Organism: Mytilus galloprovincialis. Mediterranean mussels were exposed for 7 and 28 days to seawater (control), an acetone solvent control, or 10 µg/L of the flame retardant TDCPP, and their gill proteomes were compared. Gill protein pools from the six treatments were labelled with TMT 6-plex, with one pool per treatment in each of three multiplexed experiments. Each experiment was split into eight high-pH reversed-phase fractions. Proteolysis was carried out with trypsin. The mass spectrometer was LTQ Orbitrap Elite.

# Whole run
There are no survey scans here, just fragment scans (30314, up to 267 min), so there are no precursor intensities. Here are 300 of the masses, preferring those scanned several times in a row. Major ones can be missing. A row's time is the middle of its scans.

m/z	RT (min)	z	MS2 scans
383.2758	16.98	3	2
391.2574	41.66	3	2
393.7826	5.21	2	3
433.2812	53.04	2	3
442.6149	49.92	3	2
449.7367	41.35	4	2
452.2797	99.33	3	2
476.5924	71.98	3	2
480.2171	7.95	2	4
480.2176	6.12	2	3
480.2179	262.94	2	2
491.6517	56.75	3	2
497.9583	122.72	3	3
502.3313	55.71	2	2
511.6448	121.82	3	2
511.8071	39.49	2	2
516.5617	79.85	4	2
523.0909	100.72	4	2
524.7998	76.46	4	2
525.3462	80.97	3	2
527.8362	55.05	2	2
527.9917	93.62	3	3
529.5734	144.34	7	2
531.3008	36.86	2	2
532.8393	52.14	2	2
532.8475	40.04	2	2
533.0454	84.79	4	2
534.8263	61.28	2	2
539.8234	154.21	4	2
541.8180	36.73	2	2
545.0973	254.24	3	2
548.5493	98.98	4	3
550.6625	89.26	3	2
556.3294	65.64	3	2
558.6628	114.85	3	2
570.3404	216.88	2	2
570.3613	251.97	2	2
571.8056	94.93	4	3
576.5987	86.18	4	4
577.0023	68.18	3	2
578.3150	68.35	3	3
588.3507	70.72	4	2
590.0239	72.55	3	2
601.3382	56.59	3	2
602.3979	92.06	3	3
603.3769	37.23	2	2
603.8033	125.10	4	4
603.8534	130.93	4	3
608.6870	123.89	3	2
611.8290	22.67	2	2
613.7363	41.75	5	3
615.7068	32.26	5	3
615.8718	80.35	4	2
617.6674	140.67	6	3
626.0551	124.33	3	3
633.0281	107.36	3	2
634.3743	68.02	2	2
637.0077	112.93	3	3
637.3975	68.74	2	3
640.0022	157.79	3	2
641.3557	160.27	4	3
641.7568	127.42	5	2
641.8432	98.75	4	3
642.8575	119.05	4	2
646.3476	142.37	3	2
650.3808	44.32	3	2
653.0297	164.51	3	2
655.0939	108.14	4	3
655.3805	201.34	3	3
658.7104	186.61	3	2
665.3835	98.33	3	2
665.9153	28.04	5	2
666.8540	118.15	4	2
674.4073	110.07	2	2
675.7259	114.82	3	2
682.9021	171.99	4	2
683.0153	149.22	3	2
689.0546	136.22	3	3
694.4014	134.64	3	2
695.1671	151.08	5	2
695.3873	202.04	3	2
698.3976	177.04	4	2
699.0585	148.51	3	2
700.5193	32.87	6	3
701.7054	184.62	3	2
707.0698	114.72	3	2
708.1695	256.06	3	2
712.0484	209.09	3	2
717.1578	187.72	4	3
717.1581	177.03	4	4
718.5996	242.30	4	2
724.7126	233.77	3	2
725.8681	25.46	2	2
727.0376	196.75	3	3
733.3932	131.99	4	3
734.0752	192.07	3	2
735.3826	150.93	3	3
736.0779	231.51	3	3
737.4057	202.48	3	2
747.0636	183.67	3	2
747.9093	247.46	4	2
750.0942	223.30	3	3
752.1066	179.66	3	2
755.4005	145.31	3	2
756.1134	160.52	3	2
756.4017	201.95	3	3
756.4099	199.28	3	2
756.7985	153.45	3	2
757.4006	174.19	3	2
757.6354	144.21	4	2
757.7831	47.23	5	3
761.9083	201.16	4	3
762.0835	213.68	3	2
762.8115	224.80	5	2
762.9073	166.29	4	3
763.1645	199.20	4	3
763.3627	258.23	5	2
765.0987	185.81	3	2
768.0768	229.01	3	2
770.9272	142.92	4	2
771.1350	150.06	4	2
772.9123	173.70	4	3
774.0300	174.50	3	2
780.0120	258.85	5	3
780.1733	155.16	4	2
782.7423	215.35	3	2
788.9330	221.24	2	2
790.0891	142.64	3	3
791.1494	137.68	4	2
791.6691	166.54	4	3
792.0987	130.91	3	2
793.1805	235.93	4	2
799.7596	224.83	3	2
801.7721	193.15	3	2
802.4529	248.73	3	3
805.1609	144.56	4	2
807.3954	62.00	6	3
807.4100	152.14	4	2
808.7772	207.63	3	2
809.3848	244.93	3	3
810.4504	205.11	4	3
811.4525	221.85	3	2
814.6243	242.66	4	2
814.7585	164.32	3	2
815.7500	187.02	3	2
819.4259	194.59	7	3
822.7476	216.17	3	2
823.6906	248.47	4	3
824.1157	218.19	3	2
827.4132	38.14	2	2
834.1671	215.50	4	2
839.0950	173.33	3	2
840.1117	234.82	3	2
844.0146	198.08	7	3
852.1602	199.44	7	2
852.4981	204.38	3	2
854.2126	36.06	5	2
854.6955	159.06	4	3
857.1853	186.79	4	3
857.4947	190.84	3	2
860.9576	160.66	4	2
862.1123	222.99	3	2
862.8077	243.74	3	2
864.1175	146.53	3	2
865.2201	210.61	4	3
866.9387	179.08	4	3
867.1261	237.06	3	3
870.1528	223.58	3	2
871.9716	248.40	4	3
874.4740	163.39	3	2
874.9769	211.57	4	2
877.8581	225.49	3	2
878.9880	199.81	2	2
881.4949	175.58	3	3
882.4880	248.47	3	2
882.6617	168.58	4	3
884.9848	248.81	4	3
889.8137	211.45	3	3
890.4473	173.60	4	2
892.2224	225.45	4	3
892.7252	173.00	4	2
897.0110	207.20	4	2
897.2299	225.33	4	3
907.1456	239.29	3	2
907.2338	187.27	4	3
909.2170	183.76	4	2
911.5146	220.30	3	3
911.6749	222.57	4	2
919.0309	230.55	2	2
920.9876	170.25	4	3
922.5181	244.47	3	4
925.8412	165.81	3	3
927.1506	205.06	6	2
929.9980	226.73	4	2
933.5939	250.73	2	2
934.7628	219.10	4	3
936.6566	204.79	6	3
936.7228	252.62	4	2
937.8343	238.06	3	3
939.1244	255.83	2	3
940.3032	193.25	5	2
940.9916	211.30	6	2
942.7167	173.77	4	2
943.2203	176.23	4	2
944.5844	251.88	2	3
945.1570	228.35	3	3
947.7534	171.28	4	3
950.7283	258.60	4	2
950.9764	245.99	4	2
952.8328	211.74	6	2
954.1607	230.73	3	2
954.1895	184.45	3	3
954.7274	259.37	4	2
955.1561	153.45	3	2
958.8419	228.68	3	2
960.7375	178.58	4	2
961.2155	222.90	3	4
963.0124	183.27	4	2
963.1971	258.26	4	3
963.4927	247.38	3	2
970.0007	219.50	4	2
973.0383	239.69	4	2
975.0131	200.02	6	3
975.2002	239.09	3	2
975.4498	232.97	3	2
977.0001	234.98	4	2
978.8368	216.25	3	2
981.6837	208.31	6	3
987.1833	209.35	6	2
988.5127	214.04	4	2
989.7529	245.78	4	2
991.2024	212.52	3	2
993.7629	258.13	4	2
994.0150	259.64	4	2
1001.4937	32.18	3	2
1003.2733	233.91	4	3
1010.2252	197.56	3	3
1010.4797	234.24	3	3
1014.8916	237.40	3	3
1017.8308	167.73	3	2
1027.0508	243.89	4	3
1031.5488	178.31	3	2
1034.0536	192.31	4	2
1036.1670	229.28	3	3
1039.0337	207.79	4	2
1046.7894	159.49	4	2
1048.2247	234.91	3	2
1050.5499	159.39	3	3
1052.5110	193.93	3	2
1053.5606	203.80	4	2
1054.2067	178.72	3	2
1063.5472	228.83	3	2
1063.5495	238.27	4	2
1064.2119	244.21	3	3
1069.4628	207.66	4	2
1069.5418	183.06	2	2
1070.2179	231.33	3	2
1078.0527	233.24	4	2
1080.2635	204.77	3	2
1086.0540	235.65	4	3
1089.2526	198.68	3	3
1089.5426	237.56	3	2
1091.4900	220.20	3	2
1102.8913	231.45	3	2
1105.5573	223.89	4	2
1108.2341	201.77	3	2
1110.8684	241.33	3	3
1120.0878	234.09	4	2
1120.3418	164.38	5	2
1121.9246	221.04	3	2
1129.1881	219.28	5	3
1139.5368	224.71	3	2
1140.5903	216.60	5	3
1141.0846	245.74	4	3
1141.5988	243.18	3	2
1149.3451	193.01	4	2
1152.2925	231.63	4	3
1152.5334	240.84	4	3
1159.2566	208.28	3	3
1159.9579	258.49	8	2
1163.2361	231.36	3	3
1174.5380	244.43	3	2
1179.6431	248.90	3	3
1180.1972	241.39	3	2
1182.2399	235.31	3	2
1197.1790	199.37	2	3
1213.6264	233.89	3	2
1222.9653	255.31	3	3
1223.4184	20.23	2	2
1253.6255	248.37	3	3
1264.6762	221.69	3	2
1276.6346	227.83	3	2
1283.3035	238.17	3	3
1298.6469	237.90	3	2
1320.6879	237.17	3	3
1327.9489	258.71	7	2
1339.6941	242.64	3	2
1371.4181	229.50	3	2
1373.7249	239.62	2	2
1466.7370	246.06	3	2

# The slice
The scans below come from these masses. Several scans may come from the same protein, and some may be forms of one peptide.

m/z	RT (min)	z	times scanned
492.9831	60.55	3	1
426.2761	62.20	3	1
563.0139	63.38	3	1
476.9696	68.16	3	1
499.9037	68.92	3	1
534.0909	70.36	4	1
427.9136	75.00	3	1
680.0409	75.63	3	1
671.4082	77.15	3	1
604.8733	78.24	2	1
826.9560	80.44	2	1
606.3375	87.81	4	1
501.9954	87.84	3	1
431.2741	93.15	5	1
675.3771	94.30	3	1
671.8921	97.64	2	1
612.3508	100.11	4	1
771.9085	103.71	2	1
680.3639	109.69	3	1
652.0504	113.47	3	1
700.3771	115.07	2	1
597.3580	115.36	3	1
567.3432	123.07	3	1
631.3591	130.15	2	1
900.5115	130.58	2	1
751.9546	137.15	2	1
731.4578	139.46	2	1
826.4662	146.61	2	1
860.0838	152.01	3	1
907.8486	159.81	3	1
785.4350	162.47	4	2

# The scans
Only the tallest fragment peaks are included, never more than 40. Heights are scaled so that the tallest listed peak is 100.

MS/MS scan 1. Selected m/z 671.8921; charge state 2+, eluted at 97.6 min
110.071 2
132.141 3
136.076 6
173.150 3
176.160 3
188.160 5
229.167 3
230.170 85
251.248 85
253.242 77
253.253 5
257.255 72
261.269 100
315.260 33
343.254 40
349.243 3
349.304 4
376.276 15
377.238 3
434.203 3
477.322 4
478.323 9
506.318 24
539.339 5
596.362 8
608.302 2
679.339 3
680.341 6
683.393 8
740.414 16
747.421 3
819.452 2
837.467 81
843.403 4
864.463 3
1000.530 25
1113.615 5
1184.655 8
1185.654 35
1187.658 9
Suggested sequence: (+229.16)-IYPGSGYK(+229.16)
Assignment confidence: 99%
From: Ankyrin (MGAL_10B052103, A0A8B6H9A3)
Fragment matches: 376.276 y1 +K(+229.16), 539.339 y2 +Y, 596.362 y3 +G, 683.393 y4 +S, 740.414 y5 +G, 837.467 y6 +P, 1000.530 y7 +Y, 343.254 b1 +(+229.16)-I, 506.318 b2 +Y, 747.421 b5 +PGS, 819.452 y6-H2O, 315.260 a1, 478.323 a2, 136.076 imm Y, 230.170 tag ion

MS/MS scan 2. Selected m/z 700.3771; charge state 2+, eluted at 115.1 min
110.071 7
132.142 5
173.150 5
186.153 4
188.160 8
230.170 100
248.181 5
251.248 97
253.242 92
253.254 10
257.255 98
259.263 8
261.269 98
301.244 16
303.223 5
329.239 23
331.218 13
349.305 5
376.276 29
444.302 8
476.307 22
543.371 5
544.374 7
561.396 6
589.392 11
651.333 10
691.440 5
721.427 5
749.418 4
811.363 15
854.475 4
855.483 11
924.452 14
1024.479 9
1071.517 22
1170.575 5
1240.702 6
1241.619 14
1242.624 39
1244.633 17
Suggested sequence: (+229.16)-VFLC(+57.02)C(+57.02)DK(+229.16)
Assignment confidence: 99%
From: non-specific serine/threonine protein kinase (MGAL_10B009719, A0A8B6DTD9)
Fragment matches: 376.276 y1 +K(+229.16), 651.333 y3 +C(+57.02)D, 811.363 y4 +C(+57.02), 924.452 y5 +L, 1071.517 y6 +F, 329.239 b1 +(+229.16)-V, 476.307 b2 +F, 589.392 b3 +L, 749.418 b4 +C(+57.02), 1024.479 b6 +C(+57.02)D, 301.244 a1, 561.396 a3, 721.427 a4, 230.170 tag ion

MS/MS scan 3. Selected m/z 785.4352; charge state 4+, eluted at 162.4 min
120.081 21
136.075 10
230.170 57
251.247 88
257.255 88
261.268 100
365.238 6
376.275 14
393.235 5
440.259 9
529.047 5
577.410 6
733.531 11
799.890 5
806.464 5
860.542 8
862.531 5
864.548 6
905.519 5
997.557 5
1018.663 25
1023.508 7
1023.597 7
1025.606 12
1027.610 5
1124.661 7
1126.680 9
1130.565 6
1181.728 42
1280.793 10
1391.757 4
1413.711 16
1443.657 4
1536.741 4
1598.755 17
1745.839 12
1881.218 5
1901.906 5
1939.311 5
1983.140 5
Suggested sequence: (+229.16)-YK(+229.16)WEDTDSDFIVYGLDK(+229.16)K(+229.16)
Assignment confidence: 90%
From: Protein SSUH2 homolog (MGAL_10B031343, A0A8B6BW57)
Fragment matches: 376.275 y1 +K(+229.16), 733.531 y2 +K(+229.16), 1018.663 y5 +GLD, 1181.728 y6 +Y, 1280.793 y7 +V, 393.235 b1 +(+229.16)-Y, 799.890 b9^2+, 1745.839 b10 +F, 365.238 a1, 120.081 imm F, 136.075 imm Y, 230.170 tag ion

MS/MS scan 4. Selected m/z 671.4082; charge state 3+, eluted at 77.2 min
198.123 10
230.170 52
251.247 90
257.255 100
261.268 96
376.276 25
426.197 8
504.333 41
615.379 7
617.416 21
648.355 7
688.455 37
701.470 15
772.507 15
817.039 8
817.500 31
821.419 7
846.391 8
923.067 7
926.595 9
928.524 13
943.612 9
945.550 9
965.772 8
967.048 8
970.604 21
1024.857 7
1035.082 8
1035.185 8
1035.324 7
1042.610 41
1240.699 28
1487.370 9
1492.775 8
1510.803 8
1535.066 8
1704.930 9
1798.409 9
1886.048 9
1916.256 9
Suggested sequence: (+229.16)-NK(+229.16)APTPQEAIQK(+229.16)
Assignment confidence: 99%
From: Charged multivesicular body protein 4 (MGAL_10B035934, A0A8B6C563)
Fragment matches: 376.276 y1 +K(+229.16), 504.333 y2 +Q, 617.416 y3 +I, 688.455 y4 +A, 817.500 y5 +E, 945.550 y6 +Q, 1042.610 y7 +P, 1240.699 y9 +PT, 701.470 b2 +(+229.16)-NK(+229.16), 772.507 b3 +A, 970.604 b5 +PT, 928.524 y6-NH3, 426.197 int. PQEA, 230.170 tag ion

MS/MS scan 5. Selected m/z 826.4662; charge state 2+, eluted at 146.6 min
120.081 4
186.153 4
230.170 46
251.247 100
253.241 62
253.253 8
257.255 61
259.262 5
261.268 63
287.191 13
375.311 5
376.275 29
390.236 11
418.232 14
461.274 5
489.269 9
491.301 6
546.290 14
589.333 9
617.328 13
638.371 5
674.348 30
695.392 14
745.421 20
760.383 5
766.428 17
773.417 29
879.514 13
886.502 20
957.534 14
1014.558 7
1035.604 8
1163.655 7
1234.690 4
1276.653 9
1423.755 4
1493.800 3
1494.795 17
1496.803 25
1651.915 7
Suggested sequence: (+229.16)-GMAGAGVLAGFDK(+229.16)
Assignment confidence: 99%
From: ADP/ATP translocase (MGAL_10B012675, A0A8B6GV47)
Fragment matches: 376.275 y1 +K(+229.16), 491.301 y2 +D, 638.371 y3 +F, 695.392 y4 +G, 766.428 y5 +A, 879.514 y6 +L, 1035.604 y8 +GV, 1163.655 y10 +GA, 1234.690 y11 +A, 287.191 b1 +(+229.16)-G, 418.232 b2 +M, 489.269 b3 +A, 546.290 b4 +G, 617.328 b5 +A, 674.348 b6 +G, 773.417 b7 +V, 886.502 b8 +L, 957.534 b9 +A, 1014.558 b10 +G, 1276.653 b12 +FD, 390.236 a2, 461.274 a3, 589.333 a5, 745.421 a7, 1651.915 prec, 120.081 imm F, 230.170 tag ion

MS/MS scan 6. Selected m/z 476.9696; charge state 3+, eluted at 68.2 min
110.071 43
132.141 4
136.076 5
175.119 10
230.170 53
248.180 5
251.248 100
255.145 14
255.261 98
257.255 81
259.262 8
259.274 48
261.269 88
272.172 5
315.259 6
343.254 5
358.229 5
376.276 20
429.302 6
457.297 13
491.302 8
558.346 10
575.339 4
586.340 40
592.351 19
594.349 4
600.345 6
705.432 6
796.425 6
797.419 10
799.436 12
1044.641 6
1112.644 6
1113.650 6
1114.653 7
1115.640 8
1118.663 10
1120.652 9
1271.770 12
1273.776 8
Suggested sequence: (+229.16)-LK(+229.16)ESQLPR
Assignment confidence: 90%
From: DNA-directed RNA polymerases I, II, and III subunit RPABC1 (MGAL_10B032907, A0A8B6CBA9)
Fragment matches: 175.119 y1 +R, 272.172 y2 +P, 600.345 y5 +SQL, 343.254 b1 +(+229.16)-L, 1044.641 b5, 255.145 y2-NH3, 315.259 a1, 230.170 tag ion

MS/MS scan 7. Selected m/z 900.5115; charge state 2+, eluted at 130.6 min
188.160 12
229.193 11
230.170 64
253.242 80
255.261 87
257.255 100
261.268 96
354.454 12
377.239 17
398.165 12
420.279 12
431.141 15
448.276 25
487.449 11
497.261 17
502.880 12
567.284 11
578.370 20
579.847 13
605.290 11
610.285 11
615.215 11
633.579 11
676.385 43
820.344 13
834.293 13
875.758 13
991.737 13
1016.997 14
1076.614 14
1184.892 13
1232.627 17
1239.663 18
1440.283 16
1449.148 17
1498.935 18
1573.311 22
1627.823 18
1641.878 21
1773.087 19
Suggested sequence: (+229.16)-FAIDSSTGTITTK(+229.16)
Assignment confidence: 90%
From: Protocadherin Fat 4 (MGAL_10B034326, A0A8B6E396)
Fragment matches: 578.370 y3 +TTK(+229.16), 1239.663 y10, 377.239 b1 +(+229.16)-F, 448.276 b2 +A, 676.385 b4 +ID, 420.279 a2, 230.170 tag ion

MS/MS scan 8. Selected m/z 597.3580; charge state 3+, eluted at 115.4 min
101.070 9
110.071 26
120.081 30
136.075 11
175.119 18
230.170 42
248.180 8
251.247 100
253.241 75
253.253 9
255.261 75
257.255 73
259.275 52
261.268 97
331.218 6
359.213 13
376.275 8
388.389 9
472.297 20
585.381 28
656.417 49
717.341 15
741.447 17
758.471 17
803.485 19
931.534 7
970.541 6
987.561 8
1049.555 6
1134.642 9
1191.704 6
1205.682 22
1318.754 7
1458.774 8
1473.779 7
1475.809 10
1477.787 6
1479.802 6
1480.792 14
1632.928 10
Suggested sequence: (+229.16)-ELLAFQTPEK(+229.16)R
Assignment confidence: 99%
From: Ubiquitin carboxyl-terminal hydrolase 9/24 (MGAL_10B029378, A0A8B6BZS0)
Fragment matches: 175.119 y1 +R, 758.471 y4 +PEK(+229.16), 1134.642 y7 +FQT, 1205.682 y8 +A, 359.213 b1 +(+229.16)-E, 472.297 b2 +L, 585.381 b3 +L, 656.417 b4 +A, 803.485 b5 +F, 741.447 y4-NH3, 101.070 imm Q, 120.081 imm F, 230.170 tag ion

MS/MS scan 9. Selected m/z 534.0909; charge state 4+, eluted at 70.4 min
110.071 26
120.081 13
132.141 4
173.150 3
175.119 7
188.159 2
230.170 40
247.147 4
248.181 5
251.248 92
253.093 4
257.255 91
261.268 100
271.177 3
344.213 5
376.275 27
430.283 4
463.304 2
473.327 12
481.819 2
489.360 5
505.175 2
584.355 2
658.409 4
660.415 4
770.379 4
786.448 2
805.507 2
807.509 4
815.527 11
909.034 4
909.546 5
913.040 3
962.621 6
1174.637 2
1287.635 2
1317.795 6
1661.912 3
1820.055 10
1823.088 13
Suggested sequence: (+229.16)-K(+229.16)IDQEVGTAK(+229.16)K(+229.16)
Assignment confidence: 90%
From: Charged multivesicular body protein 4 (MGAL_10B035934, A0A8B6C563)
Fragment matches: 376.275 y1 +K(+229.16), 962.621 y5, 481.819 y5^2+, 815.527 b3 +(+229.16)-K(+229.16)ID, 463.304 b4-H2O^2+, 230.170 tag ion

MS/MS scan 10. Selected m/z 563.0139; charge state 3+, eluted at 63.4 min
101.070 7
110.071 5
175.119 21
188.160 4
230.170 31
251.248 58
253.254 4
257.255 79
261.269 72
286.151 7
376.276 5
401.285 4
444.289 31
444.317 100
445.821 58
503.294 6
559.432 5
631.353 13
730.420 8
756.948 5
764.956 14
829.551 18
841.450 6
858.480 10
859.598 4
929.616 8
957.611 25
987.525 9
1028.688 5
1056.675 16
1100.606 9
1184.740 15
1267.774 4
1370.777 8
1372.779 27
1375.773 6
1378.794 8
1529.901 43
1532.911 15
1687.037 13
Suggested sequence: (+229.16)-K(+229.16)LEQVQTVQR
Assignment confidence: 99%
From: Death domain-containing protein (MGAL_10B043264, A0A8B6DSC9)
Fragment matches: 175.119 y1 +R, 503.294 y4 +TVQ, 631.353 y5 +Q, 730.420 y6 +V, 858.480 y7 +Q, 987.525 y8 +E, 1100.606 y9 +L, 829.551 b3 +(+229.16)-K(+229.16)LE, 957.611 b4 +Q, 1056.675 b5 +V, 1184.740 b6 +Q, 286.151 y2-NH3, 841.450 y7-NH3, 1267.774 b7-H2O, 559.432 a1, 929.616 a4, 1028.688 a5, 1687.037 prec, 101.070 imm Q, 230.170 tag ion

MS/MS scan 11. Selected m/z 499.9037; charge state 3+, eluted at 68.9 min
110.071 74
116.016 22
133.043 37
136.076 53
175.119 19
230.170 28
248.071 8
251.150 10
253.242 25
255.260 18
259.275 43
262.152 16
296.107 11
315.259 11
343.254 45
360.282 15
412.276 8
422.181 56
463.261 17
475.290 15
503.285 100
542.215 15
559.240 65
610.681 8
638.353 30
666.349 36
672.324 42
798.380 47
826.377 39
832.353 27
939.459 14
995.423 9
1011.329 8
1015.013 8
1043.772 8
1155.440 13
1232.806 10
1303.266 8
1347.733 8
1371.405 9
Suggested sequence: (+229.16)-IC(+57.02)YC(+57.02)LHC(+57.02)SR
Assignment confidence: 99%
From: a variant or close relative of Myticin C (B8RD16)
Fragment matches: 175.119 y1 +R, 262.152 y2 +S, 422.181 y3 +C(+57.02), 559.240 y4 +H, 672.324 y5 +L, 832.353 y6 +C(+57.02), 995.423 y7 +Y, 1155.440 y8 +C(+57.02), 343.254 b1 +(+229.16)-I, 503.285 b2 +C(+57.02), 666.349 b3 +Y, 826.377 b4 +C(+57.02), 939.459 b5 +L, 542.215 y4-NH3, 315.259 a1, 475.290 a2, 638.353 a3, 798.380 a4, 248.071 int. C(+57.02)S, 251.150 int. LH, 110.071 imm H, 133.043 imm C(cam), 136.076 imm Y, 230.170 tag ion

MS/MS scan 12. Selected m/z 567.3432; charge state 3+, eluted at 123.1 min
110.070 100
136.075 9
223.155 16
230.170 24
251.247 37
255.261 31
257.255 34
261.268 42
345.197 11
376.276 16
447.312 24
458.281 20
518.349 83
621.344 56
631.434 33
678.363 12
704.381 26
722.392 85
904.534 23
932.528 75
Suggested sequence: (+229.16)-DLYTPLHIAAK(+229.16)
Assignment confidence: 99%
From: Ankyrin (MGAL_10B052103, A0A8B6H9A3)
Fragment matches: 376.276 y1 +K(+229.16), 447.312 y2 +A, 518.349 y3 +A, 631.434 y4 +I, 345.197 b1 +(+229.16)-D, 458.281 b2 +L, 621.344 b3 +Y, 722.392 b4 +T, 932.528 b6 +PL, 704.381 b4-H2O, 904.534 a6, 110.070 imm H, 136.075 imm Y, 230.170 tag ion

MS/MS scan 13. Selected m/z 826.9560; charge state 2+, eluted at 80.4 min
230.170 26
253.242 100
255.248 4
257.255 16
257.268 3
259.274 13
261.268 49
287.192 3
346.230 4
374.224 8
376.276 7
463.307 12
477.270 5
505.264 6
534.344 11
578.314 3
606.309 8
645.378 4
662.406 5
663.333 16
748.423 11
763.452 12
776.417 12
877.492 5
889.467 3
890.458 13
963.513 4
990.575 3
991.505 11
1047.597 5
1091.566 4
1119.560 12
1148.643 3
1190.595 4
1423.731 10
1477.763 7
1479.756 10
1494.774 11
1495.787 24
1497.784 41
Suggested sequence: (+229.16)-GSMTGLNTQASK(+229.16)
Assignment confidence: 99%
From: Chitin-binding type-4 domain-containing protein (MGAL_10B028315, A0A8B6DL47)
Fragment matches: 376.276 y1 +K(+229.16), 463.307 y2 +S, 534.344 y3 +A, 662.406 y4 +Q, 763.452 y5 +T, 877.492 y6 +N, 990.575 y7 +L, 1047.597 y8 +G, 1148.643 y9 +T, 287.192 b1 +(+229.16)-G, 374.224 b2 +S, 505.264 b3 +M, 606.309 b4 +T, 663.333 b5 +G, 776.417 b6 +L, 890.458 b7 +N, 991.505 b8 +T, 1119.560 b9 +Q, 1190.595 b10 +A, 645.378 y4-NH3, 346.230 a2, 477.270 a3, 578.314 a4, 748.423 a6, 963.513 a8, 1091.566 a9, 230.170 tag ion

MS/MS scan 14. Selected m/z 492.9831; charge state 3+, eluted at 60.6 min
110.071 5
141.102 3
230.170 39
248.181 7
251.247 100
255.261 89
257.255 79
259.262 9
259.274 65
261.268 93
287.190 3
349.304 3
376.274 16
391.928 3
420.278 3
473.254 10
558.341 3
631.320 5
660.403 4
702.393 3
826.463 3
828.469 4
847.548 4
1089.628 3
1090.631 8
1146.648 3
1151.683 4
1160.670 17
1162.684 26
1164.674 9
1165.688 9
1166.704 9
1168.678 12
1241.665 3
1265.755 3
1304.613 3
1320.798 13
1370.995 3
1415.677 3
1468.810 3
Suggested sequence: (+229.16)-GADASLK(+229.16)K(+229.16)
Assignment confidence: 60%
From: Uncharacterized protein (MGAL_10B085154, A0A8B6C705), if the peptide is right
Fragment matches: 376.274 y1 +K(+229.16), 287.190 b1 +(+229.16)-G, 473.254 b3 +AD, 631.320 b5 +AS, 230.170 tag ion

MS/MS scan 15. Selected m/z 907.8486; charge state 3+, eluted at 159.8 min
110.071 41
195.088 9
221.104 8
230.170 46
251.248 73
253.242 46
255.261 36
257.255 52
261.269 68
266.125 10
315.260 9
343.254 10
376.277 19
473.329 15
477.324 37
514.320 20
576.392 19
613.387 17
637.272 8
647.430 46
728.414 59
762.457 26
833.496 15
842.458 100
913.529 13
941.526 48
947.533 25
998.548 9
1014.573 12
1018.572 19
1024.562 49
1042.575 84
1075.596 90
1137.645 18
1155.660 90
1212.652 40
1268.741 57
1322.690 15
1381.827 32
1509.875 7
Suggested sequence: (+229.16)-LGNVDNVTLLLQHGANADAVTK(+229.16)
Assignment confidence: 99%
From: Ankyrin (MGAL_10B052103, A0A8B6H9A3)
Fragment matches: 376.277 y1 +K(+229.16), 477.324 y2 +T, 576.392 y3 +V, 647.430 y4 +A, 762.457 y5 +D, 833.496 y6 +A, 947.533 y7 +N, 1018.572 y8 +A, 1075.596 y9 +G, 1212.652 y10 +H, 343.254 b1 +(+229.16)-L, 514.320 b3 +GN, 613.387 b4 +V, 728.414 b5 +D, 842.458 b6 +N, 941.526 b7 +V, 1042.575 b8 +T, 1155.660 b9 +L, 1268.741 b10 +L, 1381.827 b11 +L, 1509.875 b12 +Q, 1024.562 b8-H2O, 1137.645 b9-H2O, 315.260 a1, 913.529 a7, 1014.573 a8, 195.088 int. HG, 266.125 int. QH, 110.071 imm H, 230.170 tag ion

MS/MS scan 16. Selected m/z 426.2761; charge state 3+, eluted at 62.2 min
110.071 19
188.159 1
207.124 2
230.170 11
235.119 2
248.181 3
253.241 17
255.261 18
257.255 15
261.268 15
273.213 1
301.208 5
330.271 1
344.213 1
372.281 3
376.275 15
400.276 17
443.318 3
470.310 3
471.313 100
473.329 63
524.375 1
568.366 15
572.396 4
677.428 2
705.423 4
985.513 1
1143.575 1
Suggested sequence: (+229.16)-AVAPHVPK(+229.16)
Assignment confidence: 99%
From: Small subunit ribosomal protein S36 (MGAL_10B054057, A0A8B6EXV5)
Fragment matches: 376.275 y1 +K(+229.16), 473.329 y2 +P, 572.396 y3 +V, 301.208 b1 +(+229.16)-A, 400.276 b2 +V, 471.313 b3 +A, 568.366 b4 +P, 705.423 b5 +H, 344.213 b5-H2O^2+, 273.213 a1, 372.281 a2, 443.318 a3, 677.428 a5, 207.124 int. PH-CO, 235.119 int. PH, 110.071 imm H, 230.170 tag ion

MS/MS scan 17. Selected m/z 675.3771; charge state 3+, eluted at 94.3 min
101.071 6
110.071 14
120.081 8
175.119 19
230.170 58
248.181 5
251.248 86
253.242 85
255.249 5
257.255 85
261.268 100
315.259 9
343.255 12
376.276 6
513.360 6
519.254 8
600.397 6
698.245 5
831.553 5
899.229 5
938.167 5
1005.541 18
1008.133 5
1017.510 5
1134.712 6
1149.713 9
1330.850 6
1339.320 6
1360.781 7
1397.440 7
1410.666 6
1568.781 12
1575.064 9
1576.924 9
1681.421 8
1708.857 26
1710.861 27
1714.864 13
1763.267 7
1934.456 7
Suggested sequence: (+229.16)-IIGSQFGSK(+229.16)EENTR
Assignment confidence: 90%
From: Stalled ribosome sensor GCN1-like N-terminal domain-containing protein (MGAL_10B058950, A0A8B6DES8)
Fragment matches: 175.119 y1 +R, 519.254 y4 +ENT, 1005.541 y6 +K(+229.16)E, 1568.781 y12, 343.255 b1 +(+229.16)-I, 513.360 b3 +IG, 600.397 b4 +S, 315.259 a1, 101.071 imm Q, 120.081 imm F, 230.170 tag ion

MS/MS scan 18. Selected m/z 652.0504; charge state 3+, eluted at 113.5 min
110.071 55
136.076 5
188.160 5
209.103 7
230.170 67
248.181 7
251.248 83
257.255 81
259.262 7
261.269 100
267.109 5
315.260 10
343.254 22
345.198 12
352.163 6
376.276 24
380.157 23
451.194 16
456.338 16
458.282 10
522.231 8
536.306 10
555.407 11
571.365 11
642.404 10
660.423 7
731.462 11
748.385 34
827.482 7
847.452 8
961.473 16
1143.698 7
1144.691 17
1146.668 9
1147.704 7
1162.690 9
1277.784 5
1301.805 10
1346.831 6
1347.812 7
Suggested sequence: (+42.01)-AEHAAISSADILK(+229.16)K(+229.16)
Assignment confidence: 90%
From: Stalled ribosome sensor GCN1-like N-terminal domain-containing protein (MGAL_10B058950, A0A8B6DES8)
Fragment matches: 376.276 y1 +K(+229.16), 660.423 y8^2+, 380.157 b3 +(+42.01)-AEH, 451.194 b4 +A, 522.231 b5 +A, 352.163 a3, 110.071 imm H, 230.170 tag ion
Probable second peptide in the scan: (+229.16)-DLLAANVK(+229.16) (2+, m/z 651.41): 458.282 b2, 571.365 b3, 642.404 b4, 731.462 y5, 827.482 b6

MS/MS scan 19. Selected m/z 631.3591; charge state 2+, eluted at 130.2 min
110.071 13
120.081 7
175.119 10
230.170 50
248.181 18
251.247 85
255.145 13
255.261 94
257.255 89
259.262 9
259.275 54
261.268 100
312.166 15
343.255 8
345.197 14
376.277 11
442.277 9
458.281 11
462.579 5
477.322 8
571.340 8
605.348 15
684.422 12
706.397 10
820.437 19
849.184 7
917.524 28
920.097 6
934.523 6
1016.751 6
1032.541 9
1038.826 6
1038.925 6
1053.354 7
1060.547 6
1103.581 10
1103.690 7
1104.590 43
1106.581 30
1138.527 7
Suggested sequence: (+229.16)-DIFTNLGPR
Assignment confidence: 99%
From: Ubiquitin carboxyl-terminal hydrolase 9/24 (MGAL_10B029378, A0A8B6BZS0)
Fragment matches: 175.119 y1 +R, 442.277 y4 +LGP, 917.524 y8, 345.197 b1 +(+229.16)-D, 458.281 b2 +I, 605.348 b3 +F, 706.397 b4 +T, 820.437 b5 +N, 255.145 y2-NH3, 312.166 y3-NH3, 120.081 imm F, 230.170 tag ion

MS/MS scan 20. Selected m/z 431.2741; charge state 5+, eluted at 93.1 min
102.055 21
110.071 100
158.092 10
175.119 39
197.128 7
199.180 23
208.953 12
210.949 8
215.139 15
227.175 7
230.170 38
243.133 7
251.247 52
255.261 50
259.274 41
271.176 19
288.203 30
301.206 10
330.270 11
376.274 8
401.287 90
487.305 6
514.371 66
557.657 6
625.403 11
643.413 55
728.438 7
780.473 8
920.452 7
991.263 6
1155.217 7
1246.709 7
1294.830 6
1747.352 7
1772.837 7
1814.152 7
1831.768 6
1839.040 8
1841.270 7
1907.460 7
Suggested sequence: (+229.16)-ALK(+229.16)DK(+229.16)EHEILLR
Assignment confidence: 99%
From: Uncharacterized protein (MGAL_10B085154, A0A8B6C705)
Fragment matches: 175.119 y1 +R, 288.203 y2 +L, 401.287 y3 +L, 514.371 y4 +I, 643.413 y5 +E, 780.473 y6 +H, 301.206 b1 +(+229.16)-A, 158.092 y1-NH3, 271.176 y2-NH3, 625.403 y5-H2O, 199.180 int. IL-CO, 215.139 int. EI-CO, 227.175 int. IL, 243.133 int. EI, 487.305 int. K(+229.16)E, 102.055 imm E, 110.071 imm H, 230.170 tag ion

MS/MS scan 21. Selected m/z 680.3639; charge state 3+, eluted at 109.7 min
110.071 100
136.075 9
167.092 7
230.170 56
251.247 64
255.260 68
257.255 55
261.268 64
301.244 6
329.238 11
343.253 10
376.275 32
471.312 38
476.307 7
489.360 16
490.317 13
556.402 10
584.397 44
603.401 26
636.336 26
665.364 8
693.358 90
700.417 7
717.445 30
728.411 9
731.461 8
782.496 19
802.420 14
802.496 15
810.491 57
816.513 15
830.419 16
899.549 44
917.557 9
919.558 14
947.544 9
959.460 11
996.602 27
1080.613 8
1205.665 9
Suggested sequence: (+229.16)-VFC(+57.02)GHEYTVNNLK(+229.16)
Assignment confidence: 99%
From: hydroxyacylglutathione hydrolase (MGAL_10B033463, A0A8B6E436)
Fragment matches: 376.275 y1 +K(+229.16), 489.360 y2 +L, 603.401 y3 +N, 717.445 y4 +N, 816.513 y5 +V, 917.557 y6 +T, 329.238 b1 +(+229.16)-V, 476.307 b2 +F, 636.336 b3 +C(+57.02), 693.358 b4 +G, 830.419 b5 +H, 959.460 b6 +E, 700.417 y4-NH3, 899.549 y6-H2O, 301.244 a1, 665.364 a4, 802.420 a5, 110.071 imm H, 136.075 imm Y, 230.170 tag ion

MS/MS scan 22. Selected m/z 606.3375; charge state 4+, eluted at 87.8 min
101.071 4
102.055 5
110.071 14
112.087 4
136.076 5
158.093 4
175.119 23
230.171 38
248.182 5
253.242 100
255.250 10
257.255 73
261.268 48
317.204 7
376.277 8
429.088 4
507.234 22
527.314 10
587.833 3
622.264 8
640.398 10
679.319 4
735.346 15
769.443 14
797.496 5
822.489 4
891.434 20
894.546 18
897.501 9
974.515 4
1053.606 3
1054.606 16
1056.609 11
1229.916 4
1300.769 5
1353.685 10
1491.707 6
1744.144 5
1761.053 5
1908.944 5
Suggested sequence: (+229.16)-TGRLEQPYK(+229.16)GVIDC(+57.02)TAR
Assignment confidence: 90%
From: ADP/ATP translocase (MGAL_10B012675, A0A8B6GV47)
Fragment matches: 175.119 y1 +R, 507.234 y4 +C(+57.02)TA, 622.264 y5 +D, 735.346 y6 +I, 891.434 y8 +GV, 587.833 b8^2+, 158.093 y1-NH3, 527.314 b3-NH3, 640.398 b4-NH3, 769.443 b5-NH3, 897.501 b6-NH3, 101.071 imm Q, 102.055 imm E, 112.087 imm R-NH3, 136.076 imm Y, 230.171 tag ion

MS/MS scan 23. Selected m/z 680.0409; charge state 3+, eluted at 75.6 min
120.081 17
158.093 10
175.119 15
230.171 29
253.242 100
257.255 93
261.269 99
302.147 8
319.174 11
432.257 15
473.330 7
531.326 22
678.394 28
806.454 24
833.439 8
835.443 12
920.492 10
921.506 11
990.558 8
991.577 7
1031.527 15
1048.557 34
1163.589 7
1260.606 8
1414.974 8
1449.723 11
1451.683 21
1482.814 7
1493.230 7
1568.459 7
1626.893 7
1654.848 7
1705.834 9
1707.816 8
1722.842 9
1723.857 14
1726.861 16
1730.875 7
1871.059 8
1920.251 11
Suggested sequence: (+229.16)-K(+229.16)SSNDQNQFVLSGR
Assignment confidence: 99%
From: SHC-transforming protein 1 (MGAL_10B042764, A0A8B6H488)
Fragment matches: 175.119 y1 +R, 319.174 y3 +SG, 432.257 y4 +L, 531.326 y5 +V, 678.394 y6 +F, 806.454 y7 +Q, 920.492 y8 +N, 1048.557 y9 +Q, 1163.589 y10 +D, 1451.683 y13 +SSN, 990.558 b5, 158.093 y1-NH3, 302.147 y3-NH3, 1031.527 y9-NH3, 1260.606 y11-NH3, 120.081 imm F, 230.171 tag ion

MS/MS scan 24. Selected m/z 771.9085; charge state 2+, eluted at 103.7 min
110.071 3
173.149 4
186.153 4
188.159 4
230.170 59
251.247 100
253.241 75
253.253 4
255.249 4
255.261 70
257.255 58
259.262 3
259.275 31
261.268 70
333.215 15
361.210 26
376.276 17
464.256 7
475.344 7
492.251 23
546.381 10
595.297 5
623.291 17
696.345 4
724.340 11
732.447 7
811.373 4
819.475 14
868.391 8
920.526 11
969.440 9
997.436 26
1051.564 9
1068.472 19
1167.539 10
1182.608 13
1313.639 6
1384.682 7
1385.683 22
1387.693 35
Suggested sequence: (+229.16)-MMMTSGEAVK(+229.16)
Assignment confidence: 99%
From: ADP/ATP translocase (MGAL_10B012675, A0A8B6GV47)
Fragment matches: 376.276 y1 +K(+229.16), 475.344 y2 +V, 546.381 y3 +A, 732.447 y5 +GE, 819.475 y6 +S, 920.526 y7 +T, 1051.564 y8 +M, 1182.608 y9 +M, 361.210 b1 +(+229.16)-M, 492.251 b2 +M, 623.291 b3 +M, 724.340 b4 +T, 811.373 b5 +S, 868.391 b6 +G, 997.436 b7 +E, 1068.472 b8 +A, 1167.539 b9 +V, 333.215 a1, 464.256 a2, 595.297 a3, 696.345 a4, 969.440 a7, 230.170 tag ion

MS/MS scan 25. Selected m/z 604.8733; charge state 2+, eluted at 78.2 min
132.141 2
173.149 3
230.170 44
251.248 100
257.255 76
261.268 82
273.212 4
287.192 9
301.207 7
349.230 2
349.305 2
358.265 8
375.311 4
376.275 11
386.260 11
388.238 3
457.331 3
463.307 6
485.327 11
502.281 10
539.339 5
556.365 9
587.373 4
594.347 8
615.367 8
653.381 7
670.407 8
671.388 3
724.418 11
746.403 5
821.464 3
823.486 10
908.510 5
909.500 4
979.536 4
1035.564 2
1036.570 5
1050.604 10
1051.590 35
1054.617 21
Suggested sequence: (+229.16)-GVVANYK(+229.16)
Assignment confidence: 99%
From: Galactokinase (MGAL_10B005745, A0A8B6GIP4)
Fragment matches: 376.275 y1 +K(+229.16), 539.339 y2 +Y, 653.381 y3 +N, 724.418 y4 +A, 823.486 y5 +V, 287.192 b1 +(+229.16)-G, 386.260 b2 +V, 485.327 b3 +V, 556.365 b4 +A, 670.407 b5 +N, 358.265 a2, 457.331 a3, 230.170 tag ion
Probable second peptide in the scan: (+229.16)-ASNIMSK(+229.16) (2+, m/z 604.86): 388.238 b2, 463.307 y2, 502.281 b3, 594.347 y3, 615.367 b4, 746.403 b5, 908.510 y6

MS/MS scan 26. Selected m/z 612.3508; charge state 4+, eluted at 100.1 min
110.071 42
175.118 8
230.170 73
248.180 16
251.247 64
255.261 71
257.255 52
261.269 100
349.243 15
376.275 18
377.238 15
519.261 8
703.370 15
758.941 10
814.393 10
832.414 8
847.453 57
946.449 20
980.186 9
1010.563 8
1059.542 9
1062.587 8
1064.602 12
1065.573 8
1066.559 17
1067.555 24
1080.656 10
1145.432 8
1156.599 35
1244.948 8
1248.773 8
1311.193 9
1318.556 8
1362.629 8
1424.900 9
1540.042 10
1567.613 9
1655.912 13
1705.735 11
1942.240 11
Suggested sequence: (+229.16)-EK(+229.16)LNHPLPLNEGEALASR
Assignment confidence: 90%
From: Ankyrin (MGAL_10B052103, A0A8B6H9A3)
Fragment matches: 175.118 y1 +R, 703.370 y7, 832.414 y8 +E, 946.449 y9 +N, 1059.542 y10 +L, 1156.599 y11 +P, 1080.656 b5, 814.393 y8-H2O, 110.071 imm H, 230.170 tag ion

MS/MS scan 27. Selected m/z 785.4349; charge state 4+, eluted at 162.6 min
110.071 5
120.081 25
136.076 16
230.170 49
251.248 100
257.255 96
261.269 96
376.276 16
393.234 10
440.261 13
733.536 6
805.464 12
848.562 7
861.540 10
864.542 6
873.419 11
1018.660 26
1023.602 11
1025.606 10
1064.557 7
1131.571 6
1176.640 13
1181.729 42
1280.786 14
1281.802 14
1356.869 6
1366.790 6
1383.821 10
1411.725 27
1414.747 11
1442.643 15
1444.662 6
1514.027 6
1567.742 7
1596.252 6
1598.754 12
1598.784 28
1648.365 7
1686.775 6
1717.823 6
Same precursor as scan 3 and at about the same time. The peaks in common include that scan's b1, y1, y2, y5, y6 and y7.
Suggested sequence: (+229.16)-YK(+229.16)WEDTDSDFIVYGLDK(+229.16)K(+229.16)
Assignment confidence: 99%
From: Protein SSUH2 homolog (MGAL_10B031343, A0A8B6BW57)
Fragment matches: 376.276 y1 +K(+229.16), 733.536 y2 +K(+229.16), 848.562 y3 +D, 1018.660 y5 +GL, 1181.729 y6 +Y, 1280.786 y7 +V, 393.234 b1 +(+229.16)-Y, 1598.784 b9, 873.419 b10^2+ +F, 120.081 imm F, 136.076 imm Y, 230.170 tag ion

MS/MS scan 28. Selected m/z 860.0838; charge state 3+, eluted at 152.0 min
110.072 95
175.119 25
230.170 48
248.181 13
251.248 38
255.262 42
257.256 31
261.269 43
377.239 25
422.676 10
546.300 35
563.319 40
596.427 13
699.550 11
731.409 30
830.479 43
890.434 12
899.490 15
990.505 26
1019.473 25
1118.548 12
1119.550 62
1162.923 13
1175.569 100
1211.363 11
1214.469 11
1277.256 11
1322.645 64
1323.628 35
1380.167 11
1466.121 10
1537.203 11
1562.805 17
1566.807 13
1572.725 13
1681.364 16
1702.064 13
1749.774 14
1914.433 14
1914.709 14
Suggested sequence: (+229.16)-FWPAVC(+57.02)EHFGVEATGDQGSVR
Assignment confidence: 99%
From: NADPH-ferrihemoprotein reductase (MGAL_10B064900, A0A8B6F0F2)
Fragment matches: 175.119 y1 +R, 546.300 y5, 890.434 y9, 1019.473 y10 +E, 1118.548 y11 +V, 1175.569 y12 +G, 1322.645 y13 +F, 377.239 b1 +(+229.16)-F, 563.319 b2 +W, 731.409 b4 +PA, 830.479 b5 +V, 990.505 b6 +C(+57.02), 1119.550 b7 +E, 110.072 imm H, 230.170 tag ion

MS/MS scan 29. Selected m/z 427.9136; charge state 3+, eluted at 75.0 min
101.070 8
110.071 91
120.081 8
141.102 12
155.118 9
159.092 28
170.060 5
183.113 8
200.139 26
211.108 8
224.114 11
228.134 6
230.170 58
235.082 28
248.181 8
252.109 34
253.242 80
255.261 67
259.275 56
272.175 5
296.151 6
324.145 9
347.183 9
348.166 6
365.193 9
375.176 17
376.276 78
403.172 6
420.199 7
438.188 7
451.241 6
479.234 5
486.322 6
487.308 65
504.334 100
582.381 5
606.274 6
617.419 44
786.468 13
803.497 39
Suggested sequence: NLNHWIQK(+229.16)
Assignment confidence: 99%
From: Chitin-binding type-4 domain-containing protein (MGAL_10B028315, A0A8B6DL47)
Fragment matches: 376.276 y1 +K(+229.16), 504.334 y2 +Q, 617.419 y3 +I, 803.497 y4 +W, 228.134 b2 +NL, 479.234 b4 +NH, 486.322 y2-H2O, 487.308 y2-NH3, 786.468 y4-NH3, 211.108 b2-NH3, 200.139 a2, 451.241 a4, 224.114 int. NH-CO, 252.109 int. NH, 296.151 int. HW-CO, 324.145 int. HW, 365.193 int. LNH, 438.188 int. NHW, 101.070 imm Q, 110.071 imm H, 159.092 imm W, 230.170 tag ion

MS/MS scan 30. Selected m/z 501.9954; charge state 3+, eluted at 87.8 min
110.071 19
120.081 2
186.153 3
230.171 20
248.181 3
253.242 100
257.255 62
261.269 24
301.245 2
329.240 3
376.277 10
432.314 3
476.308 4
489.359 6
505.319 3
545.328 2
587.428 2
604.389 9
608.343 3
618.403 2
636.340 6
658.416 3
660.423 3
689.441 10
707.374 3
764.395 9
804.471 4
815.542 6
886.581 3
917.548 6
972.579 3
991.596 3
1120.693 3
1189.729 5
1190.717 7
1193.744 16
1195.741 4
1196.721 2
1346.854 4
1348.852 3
Suggested sequence: (+229.16)-K(+229.16)IDALEK(+229.16)
Assignment confidence: 60%
Lower-ranked matches: (+229.16)-K(+229.16)DIAELK(+229.16), probability 30%
From: C-type lectin domain-containing protein (MGAL_10B079896, A0A8B6EFJ2), if the peptide is right
Fragment matches, assuming the first: 376.277 y1 +K(+229.16), 505.319 y2 +E, 618.403 y3 +L, 689.441 y4 +A, 804.471 y5 +D, 917.548 y6 +I, 587.428 b1 +(+229.16)-K(+229.16), 815.542 b3 +ID, 886.581 b4 +A, 230.171 tag ion
Probable second peptide in the scan: (+229.16)-VFC(+57.02)AGHDLK(+229.16) (3+, m/z 502.28): 476.308 b2, 489.359 y2, 604.389 y3, 636.340 b3, 707.374 b4, 764.395 b5

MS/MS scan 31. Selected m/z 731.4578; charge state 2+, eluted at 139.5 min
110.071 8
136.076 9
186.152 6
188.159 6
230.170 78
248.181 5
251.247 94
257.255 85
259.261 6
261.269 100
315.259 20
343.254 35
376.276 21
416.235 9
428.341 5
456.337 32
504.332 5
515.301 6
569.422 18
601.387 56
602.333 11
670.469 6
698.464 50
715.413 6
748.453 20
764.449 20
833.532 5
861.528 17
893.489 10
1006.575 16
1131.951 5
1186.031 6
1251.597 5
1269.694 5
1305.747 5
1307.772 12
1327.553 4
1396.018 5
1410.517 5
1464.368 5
Suggested sequence: (+229.16)-LILEYPQK(+229.16)
Assignment confidence: 99%
From: Stalled ribosome sensor GCN1-like N-terminal domain-containing protein (MGAL_10B058950, A0A8B6DES8)
Fragment matches: 376.276 y1 +K(+229.16), 504.332 y2 +Q, 601.387 y3 +P, 764.449 y4 +Y, 893.489 y5 +E, 1006.575 y6 +L, 343.254 b1 +(+229.16)-L, 456.337 b2 +I, 569.422 b3 +L, 698.464 b4 +E, 861.528 b5 +Y, 315.259 a1, 428.341 a2, 670.469 a4, 833.532 a5, 136.076 imm Y, 230.170 tag ion

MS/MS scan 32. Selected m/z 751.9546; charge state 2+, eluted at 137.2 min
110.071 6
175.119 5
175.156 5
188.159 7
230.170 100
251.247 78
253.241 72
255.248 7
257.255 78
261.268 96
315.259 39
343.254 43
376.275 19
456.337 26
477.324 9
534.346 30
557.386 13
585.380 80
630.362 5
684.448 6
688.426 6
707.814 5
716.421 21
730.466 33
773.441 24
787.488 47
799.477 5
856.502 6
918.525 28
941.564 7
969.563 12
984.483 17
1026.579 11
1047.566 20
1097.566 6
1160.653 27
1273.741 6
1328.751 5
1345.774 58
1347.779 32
Suggested sequence: (+229.16)-ILEMGPVGTK(+229.16)
Assignment confidence: 99%
From: Ankyrin (MGAL_10B052103, A0A8B6H9A3)
Fragment matches: 376.275 y1 +K(+229.16), 477.324 y2 +T, 534.346 y3 +G, 730.466 y5 +PV, 787.488 y6 +G, 918.525 y7 +M, 1047.566 y8 +E, 1160.653 y9 +L, 343.254 b1 +(+229.16)-I, 456.337 b2 +L, 585.380 b3 +E, 716.421 b4 +M, 773.441 b5 +G, 969.563 b7 +PV, 1026.579 b8 +G, 315.259 a1, 557.386 a3, 688.426 a4, 941.564 a7, 230.170 tag ion

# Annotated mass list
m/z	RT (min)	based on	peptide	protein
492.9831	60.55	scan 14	(+229.16)-GADASLK(+229.16)K(+229.16) (uncertain)	Uncharacterized protein (A0A8B6C705), if the peptide is right
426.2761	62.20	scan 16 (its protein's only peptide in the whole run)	(+229.16)-AVAPHVPK(+229.16)	Small subunit ribosomal protein S36 (A0A8B6EXV5) (rests on one peptide)
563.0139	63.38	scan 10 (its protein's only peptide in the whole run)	(+229.16)-K(+229.16)LEQVQTVQR	Death domain-containing protein (A0A8B6DSC9) (rests on one peptide)
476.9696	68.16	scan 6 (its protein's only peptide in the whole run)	(+229.16)-LK(+229.16)ESQLPR	DNA-directed RNA polymerases I, II, and III subunit RPABC1 (A0A8B6CBA9) (rests on one peptide)
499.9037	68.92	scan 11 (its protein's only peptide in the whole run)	(+229.16)-IC(+57.02)YC(+57.02)LHC(+57.02)SR	a variant or close relative of Myticin C (B8RD16) (rests on one peptide)
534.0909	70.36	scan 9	(+229.16)-K(+229.16)IDQEVGTAK(+229.16)K(+229.16)	Charged multivesicular body protein 4 (A0A8B6C563)
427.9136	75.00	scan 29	NLNHWIQK(+229.16)	Chitin-binding type-4 domain-containing protein (A0A8B6DL47)
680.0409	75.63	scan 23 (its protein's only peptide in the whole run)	(+229.16)-K(+229.16)SSNDQNQFVLSGR	SHC-transforming protein 1 (A0A8B6H488) (rests on one peptide)
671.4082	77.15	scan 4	(+229.16)-NK(+229.16)APTPQEAIQK(+229.16)	Charged multivesicular body protein 4 (A0A8B6C563)
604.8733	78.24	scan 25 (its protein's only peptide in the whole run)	(+229.16)-GVVANYK(+229.16)	Galactokinase (A0A8B6GIP4) (rests on one peptide)
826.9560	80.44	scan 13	(+229.16)-GSMTGLNTQASK(+229.16)	Chitin-binding type-4 domain-containing protein (A0A8B6DL47)
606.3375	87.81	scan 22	(+229.16)-TGRLEQPYK(+229.16)GVIDC(+57.02)TAR	ADP/ATP translocase (A0A8B6GV47)
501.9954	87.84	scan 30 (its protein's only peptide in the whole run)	(+229.16)-K(+229.16)IDALEK(+229.16) (uncertain)	C-type lectin domain-containing protein (A0A8B6EFJ2), if the peptide is right (rests on one peptide)
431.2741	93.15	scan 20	(+229.16)-ALK(+229.16)DK(+229.16)EHEILLR	Uncharacterized protein (A0A8B6C705)
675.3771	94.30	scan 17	(+229.16)-IIGSQFGSK(+229.16)EENTR	Stalled ribosome sensor GCN1-like N-terminal domain-containing protein (A0A8B6DES8)
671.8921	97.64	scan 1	(+229.16)-IYPGSGYK(+229.16)	Ankyrin (A0A8B6H9A3)
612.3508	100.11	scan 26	(+229.16)-EK(+229.16)LNHPLPLNEGEALASR	Ankyrin (A0A8B6H9A3)
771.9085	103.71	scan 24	(+229.16)-MMMTSGEAVK(+229.16)	ADP/ATP translocase (A0A8B6GV47)
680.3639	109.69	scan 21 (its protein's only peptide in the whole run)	(+229.16)-VFC(+57.02)GHEYTVNNLK(+229.16)	hydroxyacylglutathione hydrolase (A0A8B6E436) (rests on one peptide)
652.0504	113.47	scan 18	(+42.01)-AEHAAISSADILK(+229.16)K(+229.16)	Stalled ribosome sensor GCN1-like N-terminal domain-containing protein (A0A8B6DES8)
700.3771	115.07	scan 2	(+229.16)-VFLC(+57.02)C(+57.02)DK(+229.16)	non-specific serine/threonine protein kinase (A0A8B6DTD9)
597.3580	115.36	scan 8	(+229.16)-ELLAFQTPEK(+229.16)R	Ubiquitin carboxyl-terminal hydrolase 9/24 (A0A8B6BZS0)
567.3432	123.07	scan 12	(+229.16)-DLYTPLHIAAK(+229.16)	Ankyrin (A0A8B6H9A3)
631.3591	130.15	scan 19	(+229.16)-DIFTNLGPR	Ubiquitin carboxyl-terminal hydrolase 9/24 (A0A8B6BZS0)
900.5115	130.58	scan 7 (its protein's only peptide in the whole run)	(+229.16)-FAIDSSTGTITTK(+229.16)	Protocadherin Fat 4 (A0A8B6E396) (rests on one peptide)
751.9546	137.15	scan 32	(+229.16)-ILEMGPVGTK(+229.16)	Ankyrin (A0A8B6H9A3)
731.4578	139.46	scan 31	(+229.16)-LILEYPQK(+229.16)	Stalled ribosome sensor GCN1-like N-terminal domain-containing protein (A0A8B6DES8)
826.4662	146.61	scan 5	(+229.16)-GMAGAGVLAGFDK(+229.16)	ADP/ATP translocase (A0A8B6GV47)
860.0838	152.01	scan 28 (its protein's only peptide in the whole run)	(+229.16)-FWPAVC(+57.02)EHFGVEATGDQGSVR	NADPH-ferrihemoprotein reductase (A0A8B6F0F2) (rests on one peptide)
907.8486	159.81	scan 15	(+229.16)-LGNVDNVTLLLQHGANADAVTK(+229.16)	Ankyrin (A0A8B6H9A3)
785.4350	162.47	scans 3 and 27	(+229.16)-YK(+229.16)WEDTDSDFIVYGLDK(+229.16)K(+229.16)	Protein SSUH2 homolog (A0A8B6BW57)

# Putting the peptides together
- Scans 1, 12, 15, 26 and 32: 5 peptides of Ankyrin (MGAL_10B052103, A0A8B6H9A3). These scans cover residues 465-497, 999-1006 and 1163-1190 of its 1193 residues.
- Scans 4 and 9: 2 peptides of Charged multivesicular body protein 4 (MGAL_10B035934, A0A8B6C563). These scans cover residues 16-27 and 45-55 of its 221 residues.
- Scans 5, 22 and 24: 3 peptides of ADP/ATP translocase (MGAL_10B012675, A0A8B6GV47). These scans cover residues 44-60, 237-246 and 277-289 of its 303 residues.
- Scans 8 and 19: 2 peptides of Ubiquitin carboxyl-terminal hydrolase 9/24 (MGAL_10B029378, A0A8B6BZS0). These scans cover residues 800-808 and 1065-1075 of its 2217 residues.
- Scans 13 and 29: 2 peptides of Chitin-binding type-4 domain-containing protein (MGAL_10B028315, A0A8B6DL47). These scans cover residues 45-56 and 91-98 of its 176 residues.
- Scans 17, 18 and 31: 3 peptides of Stalled ribosome sensor GCN1-like N-terminal domain-containing protein (MGAL_10B058950, A0A8B6DES8). These scans cover residues 2-15, 305-318 and 553-560 of its 919 residues.